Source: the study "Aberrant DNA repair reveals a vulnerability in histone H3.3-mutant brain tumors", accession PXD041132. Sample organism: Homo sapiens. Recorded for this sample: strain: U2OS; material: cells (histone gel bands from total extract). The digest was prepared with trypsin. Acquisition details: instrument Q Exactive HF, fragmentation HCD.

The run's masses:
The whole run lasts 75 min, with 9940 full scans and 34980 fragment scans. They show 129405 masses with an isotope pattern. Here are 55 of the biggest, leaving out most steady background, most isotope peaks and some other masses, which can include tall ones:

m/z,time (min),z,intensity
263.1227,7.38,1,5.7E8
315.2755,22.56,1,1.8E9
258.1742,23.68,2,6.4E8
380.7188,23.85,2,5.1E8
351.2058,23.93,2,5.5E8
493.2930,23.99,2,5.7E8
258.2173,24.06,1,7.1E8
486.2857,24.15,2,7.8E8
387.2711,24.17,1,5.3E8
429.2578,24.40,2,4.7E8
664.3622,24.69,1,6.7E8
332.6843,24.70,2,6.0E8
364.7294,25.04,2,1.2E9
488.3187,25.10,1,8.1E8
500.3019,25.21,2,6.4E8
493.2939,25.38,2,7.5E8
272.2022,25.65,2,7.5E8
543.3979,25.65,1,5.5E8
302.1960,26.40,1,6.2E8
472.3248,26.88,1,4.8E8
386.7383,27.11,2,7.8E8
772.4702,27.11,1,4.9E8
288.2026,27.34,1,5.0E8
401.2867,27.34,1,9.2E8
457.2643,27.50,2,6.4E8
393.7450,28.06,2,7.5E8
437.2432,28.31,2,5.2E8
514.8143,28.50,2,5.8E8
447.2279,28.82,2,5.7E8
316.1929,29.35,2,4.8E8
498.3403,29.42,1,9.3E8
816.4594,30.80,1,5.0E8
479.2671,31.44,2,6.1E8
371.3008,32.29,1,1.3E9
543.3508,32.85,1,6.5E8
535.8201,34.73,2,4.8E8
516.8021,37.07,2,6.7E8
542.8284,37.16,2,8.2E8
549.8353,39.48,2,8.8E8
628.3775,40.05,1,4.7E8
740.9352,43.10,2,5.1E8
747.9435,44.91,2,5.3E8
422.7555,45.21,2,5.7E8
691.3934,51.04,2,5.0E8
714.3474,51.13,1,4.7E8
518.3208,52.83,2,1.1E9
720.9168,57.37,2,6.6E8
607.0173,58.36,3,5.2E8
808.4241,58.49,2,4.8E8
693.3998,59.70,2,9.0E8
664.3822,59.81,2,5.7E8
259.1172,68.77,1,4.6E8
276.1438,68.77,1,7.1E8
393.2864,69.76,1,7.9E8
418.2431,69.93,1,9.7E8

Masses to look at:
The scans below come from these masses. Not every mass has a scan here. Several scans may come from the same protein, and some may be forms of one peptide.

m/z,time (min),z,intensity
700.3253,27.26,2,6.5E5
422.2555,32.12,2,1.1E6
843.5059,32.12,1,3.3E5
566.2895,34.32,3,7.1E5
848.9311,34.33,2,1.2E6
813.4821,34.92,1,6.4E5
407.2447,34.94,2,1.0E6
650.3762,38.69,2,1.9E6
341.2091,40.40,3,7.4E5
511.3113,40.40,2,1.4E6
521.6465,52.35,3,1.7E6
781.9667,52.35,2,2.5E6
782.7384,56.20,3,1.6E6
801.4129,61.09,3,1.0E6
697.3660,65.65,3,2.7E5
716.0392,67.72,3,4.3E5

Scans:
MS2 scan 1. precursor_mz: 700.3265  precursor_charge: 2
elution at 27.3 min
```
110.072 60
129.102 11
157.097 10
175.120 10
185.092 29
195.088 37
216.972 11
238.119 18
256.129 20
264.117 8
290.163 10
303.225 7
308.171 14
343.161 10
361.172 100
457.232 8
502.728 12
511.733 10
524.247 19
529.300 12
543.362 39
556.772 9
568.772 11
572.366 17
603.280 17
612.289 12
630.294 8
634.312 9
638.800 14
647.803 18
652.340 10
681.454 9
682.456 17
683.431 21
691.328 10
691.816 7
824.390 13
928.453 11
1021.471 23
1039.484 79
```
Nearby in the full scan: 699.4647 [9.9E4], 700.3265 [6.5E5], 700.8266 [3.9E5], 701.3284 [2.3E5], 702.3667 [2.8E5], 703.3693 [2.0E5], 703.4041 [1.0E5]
Peak annotations: 264.12 is y3+ +SAS, 361.17 is y4+ +P, 603.28 is y12++, 195.09 is b2+ +HG, 308.17 is b3+ +L, 524.25 is b5+ +SE, 652.34 is b6+ +K, 824.39 is b8+ +GD, 1039.48 is b10+ +SQ, 568.77 is b11++ +P, 612.29 is b12++ +S, 647.80 is b13++ +A, 343.16 is y4-H2O+, 290.16 is b3-H2O+, 1021.47 is b10-H2O+, 511.73 is b10-NH3++, 638.80 is b13-H2O++, 691.33 is precursor-H2O++, 691.82 is precursor-NH3++, 157.10 is PS-CO internal, 185.09 is PS internal, 238.12 is PSA-H2O internal, 256.13 is PSA internal, 110.07 is imm. H
Proposed peptide: HGLSEKGDSQPSAS
Chance of being right: 99%
Alternative assignments: none in contention
Source protein: OCIA domain-containing protein 2 (OCIAD2, Q56VL3)

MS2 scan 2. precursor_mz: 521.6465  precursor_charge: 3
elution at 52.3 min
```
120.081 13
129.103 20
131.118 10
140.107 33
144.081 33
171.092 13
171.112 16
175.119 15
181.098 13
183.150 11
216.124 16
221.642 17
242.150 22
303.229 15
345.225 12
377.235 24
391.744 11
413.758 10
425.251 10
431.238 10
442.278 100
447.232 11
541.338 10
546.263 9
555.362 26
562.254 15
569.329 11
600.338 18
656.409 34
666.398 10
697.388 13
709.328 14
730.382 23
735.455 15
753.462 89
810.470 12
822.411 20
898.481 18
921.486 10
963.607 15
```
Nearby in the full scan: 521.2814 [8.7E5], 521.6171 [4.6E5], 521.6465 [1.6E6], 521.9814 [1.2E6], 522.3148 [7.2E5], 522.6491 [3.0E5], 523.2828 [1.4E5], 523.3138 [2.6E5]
Peak annotations: 175.12 is y1+ +R, 345.23 is y3+ +LG, 442.28 is y4+ +P, 221.64 is y4++, 555.36 is y5+ +L, 656.41 is y6+ +T, 753.46 is y7+ +P, 377.24 is y7++, 963.61 is y9+ +PL, 242.15 is b2+ +IQ, 600.34 is b5+ +TKE, 697.39 is b6+ +P, 810.47 is b7+ +L, 666.40 is b12++, 425.25 is y4-NH3+, 735.46 is y7-H2O+
Proposed peptide: IQTKEPLPTLPLGR
Chance of being right: 99%
Alternative assignments: none in contention
Source protein: Serine protease HTRA2, mitochondrial (HTRA2, O43464)
Probable second peptide in the scan: LGLNDKVLFDNTGR, charge 3, m/z 521.28; its peaks: 171.11 is b2+, 447.23 is y4+, 562.25 is y5+, 709.33 is y6+, 822.41 is y7+, 921.49 is y8+

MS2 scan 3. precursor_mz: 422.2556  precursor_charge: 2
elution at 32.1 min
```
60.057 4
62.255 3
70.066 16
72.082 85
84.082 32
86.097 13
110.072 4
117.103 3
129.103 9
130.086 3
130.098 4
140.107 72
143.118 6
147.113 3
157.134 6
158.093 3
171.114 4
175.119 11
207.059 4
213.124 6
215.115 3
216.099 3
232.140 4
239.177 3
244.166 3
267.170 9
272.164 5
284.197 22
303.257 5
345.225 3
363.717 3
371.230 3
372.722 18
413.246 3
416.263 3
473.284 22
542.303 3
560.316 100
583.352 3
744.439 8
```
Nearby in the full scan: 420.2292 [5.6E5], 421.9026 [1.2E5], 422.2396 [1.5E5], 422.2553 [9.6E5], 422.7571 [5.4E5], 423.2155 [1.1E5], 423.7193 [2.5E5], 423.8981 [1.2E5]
Peak annotations: 175.12 is y1+ +R, 232.14 is y2+ +G, 345.23 is y3+ +I, 416.26 is y4+ +A, 473.28 is y5+ +G, 560.32 is y6+ +S, 744.44 is y7+ +K[Propionyl], 372.72 is y7++, 284.20 is b2+ +VK[Propionyl], 371.23 is b3+ +S, 158.09 is y1-NH3+, 215.12 is y2-NH3+, 542.30 is y6-H2O+, 363.72 is y7-H2O++, 267.17 is b2-NH3+, 413.25 is precursor-H2O++, 143.12 is IG-CO internal, 171.11 is IG internal, 216.10 is SGA internal, 72.08 is imm. V, 86.10 is imm. L/I
Proposed peptide: VK[Propionyl]SGAIGR
Chance of being right: 90%
Alternative assignments: none in contention
Source protein: Dimethyladenosine transferase (DIMT1, Q9UNQ2)

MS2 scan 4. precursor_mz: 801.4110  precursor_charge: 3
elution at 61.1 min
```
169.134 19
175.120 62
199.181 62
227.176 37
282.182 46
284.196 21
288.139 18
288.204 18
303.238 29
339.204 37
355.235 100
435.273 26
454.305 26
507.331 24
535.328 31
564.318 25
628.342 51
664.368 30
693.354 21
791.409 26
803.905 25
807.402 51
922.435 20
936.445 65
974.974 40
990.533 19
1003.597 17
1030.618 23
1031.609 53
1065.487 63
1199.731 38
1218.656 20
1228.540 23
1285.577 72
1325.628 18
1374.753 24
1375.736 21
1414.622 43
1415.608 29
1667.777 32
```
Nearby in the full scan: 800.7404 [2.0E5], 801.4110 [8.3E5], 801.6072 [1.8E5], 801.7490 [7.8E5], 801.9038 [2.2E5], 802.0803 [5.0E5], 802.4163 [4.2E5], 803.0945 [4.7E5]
Peak annotations: 175.12 is y1+ +R, 288.20 is y2+ +L, 435.27 is y3+ +F, 564.32 is y4+ +E, 693.35 is y5+ +E, 807.40 is y6+ +N, 936.45 is y7+ +E, 1065.49 is y8+ +E, 1228.54 is y9+ +Y, 1285.58 is y10+ +G, 1414.62 is y11+ +E, 1667.78 is y14+ +GPV, 974.97 is y16++ +PK[Propionyl], 227.18 is b2+ +LI, 355.24 is b3+ +Q, 454.31 is b4+ +V, 199.18 is a2+, 282.18 is PK[Propionyl] internal, 339.20 is PK[Propionyl]G internal, 535.33 is PK[Propionyl]GPV internal, 664.37 is PK[Propionyl]GPVE internal
Proposed peptide: LIQVPK[Propionyl]GPVEGYEENEEFLR
Chance of being right: 90%
Alternative assignments: none in contention
Source protein: Multifunctional methyltransferase subunit TRM112-like protein (TRMT112, Q9UI30)

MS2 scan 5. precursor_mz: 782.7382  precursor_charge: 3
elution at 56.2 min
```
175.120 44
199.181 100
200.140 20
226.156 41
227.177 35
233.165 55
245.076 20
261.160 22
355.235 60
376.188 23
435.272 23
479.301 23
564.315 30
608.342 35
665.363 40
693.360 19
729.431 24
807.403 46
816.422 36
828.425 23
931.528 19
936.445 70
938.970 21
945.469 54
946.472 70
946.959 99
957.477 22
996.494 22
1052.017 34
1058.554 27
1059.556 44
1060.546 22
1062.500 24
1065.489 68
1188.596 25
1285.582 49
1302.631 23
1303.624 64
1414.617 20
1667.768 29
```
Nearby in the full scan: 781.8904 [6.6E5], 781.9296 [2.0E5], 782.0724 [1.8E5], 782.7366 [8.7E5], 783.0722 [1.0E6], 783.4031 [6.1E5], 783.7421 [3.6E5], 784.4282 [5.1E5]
Against scan 4, the neutral mass is about 56.02 Da lighter. The peaks in common include scan 4's y4+, y5+, y6+, y7+, y8+, y10+, y11+ and y14+. Shifted by that mass, divided by the ion's charge: that scan's y16++ to 946.96.
Peak annotations: 175.12 is y1+ +R, 435.27 is y3+ +FL, 564.32 is y4+ +E, 693.36 is y5+ +E, 807.40 is y6+ +N, 936.45 is y7+ +E, 1065.49 is y8+ +E, 1285.58 is y10+ +GY, 1414.62 is y11+ +E, 1667.77 is y14+ +GPV, 946.96 is y16++ +PK, 996.49 is y17++ +V, 227.18 is b2+ +LI, 355.24 is b3+ +Q, 1052.02 is y18-NH3++, 199.18 is a2+, 226.16 is PK internal, 233.17 is FL-CO internal, 261.16 is FL internal, 479.30 is PKGPV internal, 608.34 is PKGPVE internal
Proposed peptide: LIQVPKGPVEGYEENEEFLR
Chance of being right: 99%
Alternative assignments: none in contention
Source protein: Multifunctional methyltransferase subunit TRM112-like protein (TRMT112, Q9UI30)

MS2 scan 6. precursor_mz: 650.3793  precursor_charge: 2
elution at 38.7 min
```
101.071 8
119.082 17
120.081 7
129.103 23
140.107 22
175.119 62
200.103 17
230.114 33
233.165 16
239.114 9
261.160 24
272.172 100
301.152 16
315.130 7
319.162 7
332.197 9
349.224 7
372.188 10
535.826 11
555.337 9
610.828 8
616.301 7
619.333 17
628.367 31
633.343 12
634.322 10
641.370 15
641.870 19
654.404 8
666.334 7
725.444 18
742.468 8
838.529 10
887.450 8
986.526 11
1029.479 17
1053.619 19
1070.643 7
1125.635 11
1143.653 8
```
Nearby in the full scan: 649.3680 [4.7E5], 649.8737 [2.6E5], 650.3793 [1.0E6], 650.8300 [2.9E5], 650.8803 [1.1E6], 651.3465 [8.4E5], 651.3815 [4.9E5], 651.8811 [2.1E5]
Peak annotations: 175.12 is y1+ +R, 742.47 is y6+, 1070.64 is y9+ +SQL, 535.83 is y9++, 230.11 is b2+ +TQ, 1125.64 is b10+, 555.34 is y4-NH3+, 654.40 is y5-NH3+, 725.44 is y6-NH3+, 838.53 is y7-NH3+, 1053.62 is y9-NH3+, 641.37 is precursor-H2O++, 641.87 is precursor-NH3++, 101.07 is imm. Q
Proposed peptide: TQSQLAVQIRR
Chance of being right: 90%
Alternative assignments: none in contention
Source protein: Serine protease HTRA2, mitochondrial (HTRA2, O43464)

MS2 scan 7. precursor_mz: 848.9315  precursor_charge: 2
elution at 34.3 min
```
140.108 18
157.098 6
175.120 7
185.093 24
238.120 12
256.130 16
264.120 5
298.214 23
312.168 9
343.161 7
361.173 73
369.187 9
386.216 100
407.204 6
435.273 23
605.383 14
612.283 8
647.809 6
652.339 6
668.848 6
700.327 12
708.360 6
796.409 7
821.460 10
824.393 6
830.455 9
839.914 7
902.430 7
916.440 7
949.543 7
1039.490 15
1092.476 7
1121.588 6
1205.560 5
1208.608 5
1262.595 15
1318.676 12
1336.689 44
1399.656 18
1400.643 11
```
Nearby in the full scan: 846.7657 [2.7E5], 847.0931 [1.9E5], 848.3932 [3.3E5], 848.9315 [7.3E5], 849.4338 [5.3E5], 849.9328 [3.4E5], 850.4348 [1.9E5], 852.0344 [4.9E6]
Relative to scan 1, this peptide measures about 297.21 Da heavier. Shared peaks include that scan's y3+ and y4+. Shifted by that mass: scan 1's b3+ to 605.38 (b5+ here), b5+ to 821.46 (b7+ here), b6+ to 949.54 (b8+ here), b8+ to 1121.59 (b10+ here), b10+ to 1336.69 (b12+ here).
Peak annotations: 264.12 is y3+ +SAS, 361.17 is y4+ +P, 1092.48 is y11+, 1205.56 is y12+ +L, 1262.60 is y13+ +G, 1399.66 is y14+ +H, 700.33 is y14++, 298.21 is b2+ +IK[Propionyl], 435.27 is b3+ +H, 605.38 is b5+ +GL, 821.46 is b7+ +SE, 949.54 is b8+ +K, 1121.59 is b10+ +GD, 1208.61 is b11+ +S, 1336.69 is b12+ +Q, 668.85 is b12++, 796.41 is b15++ +PSA, 343.16 is y4-H2O+, 1318.68 is b12-H2O+, 708.36 is b13-H2O++, 839.91 is precursor-H2O++, 157.10 is PS-CO internal, 185.09 is PS internal, 238.12 is PSA-H2O internal, 256.13 is PSA internal
Proposed peptide: IK[Propionyl]HGLSEKGDSQPSAS
Chance of being right: 85%
Alternative assignments: none in contention
Source protein: OCIA domain-containing protein 2 (OCIAD2, Q56VL3)

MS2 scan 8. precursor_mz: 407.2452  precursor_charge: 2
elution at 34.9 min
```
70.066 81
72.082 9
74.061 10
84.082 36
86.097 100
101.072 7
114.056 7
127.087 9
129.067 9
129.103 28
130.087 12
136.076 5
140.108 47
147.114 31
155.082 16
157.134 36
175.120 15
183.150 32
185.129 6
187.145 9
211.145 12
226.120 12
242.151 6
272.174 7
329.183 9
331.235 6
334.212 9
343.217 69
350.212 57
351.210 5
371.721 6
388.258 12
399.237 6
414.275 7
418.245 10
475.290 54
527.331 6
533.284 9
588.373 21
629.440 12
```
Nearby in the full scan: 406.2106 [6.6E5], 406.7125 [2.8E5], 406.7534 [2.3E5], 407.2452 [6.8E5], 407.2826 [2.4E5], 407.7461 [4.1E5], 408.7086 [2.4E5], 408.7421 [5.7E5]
Peak annotations: 147.11 is y1+ +K, 331.24 is y2+ +K[Propionyl], 388.26 is y3+ +G, 475.29 is y4+ +S, 588.37 is y5+ +L, 343.22 is y6++ +P, 129.07 is b2+ +AG, 226.12 is b3+ +P, 129.10 is y1-H2O+, 130.09 is y1-NH3+, 334.21 is y6-H2O++, 101.07 is a2+, 127.09 is GP-CO internal, 155.08 is GP internal, 183.15 is PL-CO internal, 211.15 is PL internal, 242.15 is GK[Propionyl] internal, 329.18 is SGK[Propionyl] internal, 70.07 is imm. P, 84.08 is imm. K-NH3, 86.10 is imm. L/I
Proposed peptide: AGPLSGK[Propionyl]K
Chance of being right: 90%
Alternative assignments: none in contention
Source protein: Probable ATP-dependent RNA helicase DDX5 (DDX5, P17844)

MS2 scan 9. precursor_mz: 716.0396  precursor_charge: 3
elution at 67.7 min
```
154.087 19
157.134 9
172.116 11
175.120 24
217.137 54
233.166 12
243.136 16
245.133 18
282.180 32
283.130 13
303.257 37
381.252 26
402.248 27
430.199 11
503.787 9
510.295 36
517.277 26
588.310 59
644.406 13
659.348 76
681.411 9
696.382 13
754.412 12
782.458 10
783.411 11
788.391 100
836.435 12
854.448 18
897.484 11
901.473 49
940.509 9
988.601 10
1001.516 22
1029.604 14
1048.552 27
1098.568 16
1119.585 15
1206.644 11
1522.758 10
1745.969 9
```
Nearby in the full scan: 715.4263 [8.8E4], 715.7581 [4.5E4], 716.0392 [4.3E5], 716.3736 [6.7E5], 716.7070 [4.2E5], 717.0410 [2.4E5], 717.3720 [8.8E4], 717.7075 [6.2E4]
Peak annotations: 175.12 is y1+ +R, 402.25 is y3+ +NL, 517.28 is y4+ +D, 588.31 is y5+ +A, 659.35 is y6+ +A, 788.39 is y7+ +E, 901.47 is y8+ +L, 1048.55 is y9+ +F, 1119.59 is y10+ +A, 245.13 is b2+ +MI, 754.41 is b6+, 940.51 is b7+ +W, 1098.57 is b9+ +SA, 217.14 is a2+, 243.14 is LE internal, 282.18 is PK[Propionyl] internal, 381.25 is PK[Propionyl]V internal, 510.30 is PK[Propionyl]VE internal, 783.41 is PK[Propionyl]VEWS internal
Proposed peptide: MIPK[Propionyl]VEWSAFLEAADNLR
Chance of being right: 85%
Alternative assignments: none in contention
Source protein: Multifunctional methyltransferase subunit TRM112-like protein (TRMT112, Q9UI30)

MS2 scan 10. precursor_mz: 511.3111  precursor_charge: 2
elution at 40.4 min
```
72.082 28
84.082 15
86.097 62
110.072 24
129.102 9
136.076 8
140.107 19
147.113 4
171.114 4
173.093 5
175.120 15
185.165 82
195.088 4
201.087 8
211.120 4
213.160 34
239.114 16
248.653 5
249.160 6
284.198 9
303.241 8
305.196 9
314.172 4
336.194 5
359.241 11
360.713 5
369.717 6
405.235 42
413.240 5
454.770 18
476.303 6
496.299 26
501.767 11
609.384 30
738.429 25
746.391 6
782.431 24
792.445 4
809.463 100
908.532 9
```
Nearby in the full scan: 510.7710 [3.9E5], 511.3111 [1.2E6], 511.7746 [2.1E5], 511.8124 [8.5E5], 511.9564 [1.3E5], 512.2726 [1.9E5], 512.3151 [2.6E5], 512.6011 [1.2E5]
Peak annotations: 175.12 is y1+ +R, 359.24 is y2+ +K[Propionyl], 496.30 is y3+ +H, 609.38 is y4+ +L, 305.20 is y4++, 738.43 is y5+ +E, 369.72 is y5++, 809.46 is y6+ +A, 405.24 is y6++, 908.53 is y7+ +V, 454.77 is y7++, 213.16 is b2+ +LV, 284.20 is b3+ +A, 413.24 is b4+ +E, 360.71 is y5-H2O++, 792.45 is y6-NH3+, 185.17 is a2+, 171.11 is VA internal, 173.09 is AE-CO internal, 201.09 is AE internal, 314.17 is AEL internal, 72.08 is imm. V, 86.10 is imm. L/I, 110.07 is imm. H
Proposed peptide: LVAELHK[Propionyl]R
Chance of being right: 90%
Alternative assignments: none in contention
Source protein: Dimethyladenosine transferase (DIMT1, Q9UNQ2)

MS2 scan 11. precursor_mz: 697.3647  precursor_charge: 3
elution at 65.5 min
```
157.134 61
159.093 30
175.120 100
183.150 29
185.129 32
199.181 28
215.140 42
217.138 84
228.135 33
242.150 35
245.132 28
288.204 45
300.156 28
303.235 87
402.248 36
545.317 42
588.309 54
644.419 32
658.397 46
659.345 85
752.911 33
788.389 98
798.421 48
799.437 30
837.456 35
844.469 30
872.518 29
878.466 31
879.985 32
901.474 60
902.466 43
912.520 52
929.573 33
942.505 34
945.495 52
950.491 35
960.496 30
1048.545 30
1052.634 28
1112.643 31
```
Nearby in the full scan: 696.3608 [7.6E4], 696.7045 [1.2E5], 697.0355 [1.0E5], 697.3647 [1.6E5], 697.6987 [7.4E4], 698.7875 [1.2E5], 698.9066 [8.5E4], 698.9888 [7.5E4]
Against scan 9, this peptide measures about 56.02 Da lighter. Recurring here: that scan's b2+, y1+, y3+, y5+, y6+, y7+, y8+ and y9+.
Peak annotations: 175.12 is y1+ +R, 288.20 is y2+ +L, 402.25 is y3+ +N, 588.31 is y5+ +AD, 659.35 is y6+ +A, 788.39 is y7+ +E, 901.47 is y8+ +L, 1048.55 is y9+ +F, 245.13 is b2+ +MI, 217.14 is a2+, 159.09 is imm. W
Proposed peptide: MIPKVEWSAFLEAADNLR
Chance of being right: 99%
Alternative assignments: none in contention
Source protein: Multifunctional methyltransferase subunit TRM112-like protein (TRMT112, Q9UI30)

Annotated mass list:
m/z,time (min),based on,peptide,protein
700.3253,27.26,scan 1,HGLSEKGDSQPSAS,OCIAD2
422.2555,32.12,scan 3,VK[Propionyl]SGAIGR,DIMT1
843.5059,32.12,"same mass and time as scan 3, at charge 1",VK[Propionyl]SGAIGR,DIMT1
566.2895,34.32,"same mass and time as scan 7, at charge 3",IK[Propionyl]HGLSEKGDSQPSAS,OCIAD2
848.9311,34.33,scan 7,IK[Propionyl]HGLSEKGDSQPSAS,OCIAD2
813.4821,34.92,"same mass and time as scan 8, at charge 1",AGPLSGK[Propionyl]K,DDX5
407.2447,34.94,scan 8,AGPLSGK[Propionyl]K,DDX5
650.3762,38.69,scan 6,TQSQLAVQIRR,HTRA2
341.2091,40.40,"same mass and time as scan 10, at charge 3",LVAELHK[Propionyl]R,DIMT1
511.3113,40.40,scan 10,LVAELHK[Propionyl]R,DIMT1
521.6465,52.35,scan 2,IQTKEPLPTLPLGR,HTRA2
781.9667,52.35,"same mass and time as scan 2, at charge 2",IQTKEPLPTLPLGR,HTRA2
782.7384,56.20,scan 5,LIQVPKGPVEGYEENEEFLR,TRMT112
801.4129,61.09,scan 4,LIQVPK[Propionyl]GPVEGYEENEEFLR,TRMT112
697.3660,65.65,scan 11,MIPKVEWSAFLEAADNLR,TRMT112
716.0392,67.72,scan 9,MIPK[Propionyl]VEWSAFLEAADNLR,TRMT112

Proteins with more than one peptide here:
- Scans 1 and 7: 2 peptides of OCIA domain-containing protein 2 (OCIAD2, Q56VL3). These scans cover residues 139-154 of its 154 residues.
- Scans 2 and 6: 2 peptides of Serine protease HTRA2, mitochondrial (HTRA2, O43464). These scans cover residues 234-247 and 433-443 of its 458 residues.
- Scans 3 and 10: 2 peptides of Dimethyladenosine transferase (DIMT1, Q9UNQ2). These scans cover residues 4-11 and 90-97 of its 313 residues.
- Scans 4, 5, 9 and 11: 2 peptides of Multifunctional methyltransferase subunit TRM112-like protein (TRMT112, Q9UI30). These scans cover residues 45-82 of its 125 residues.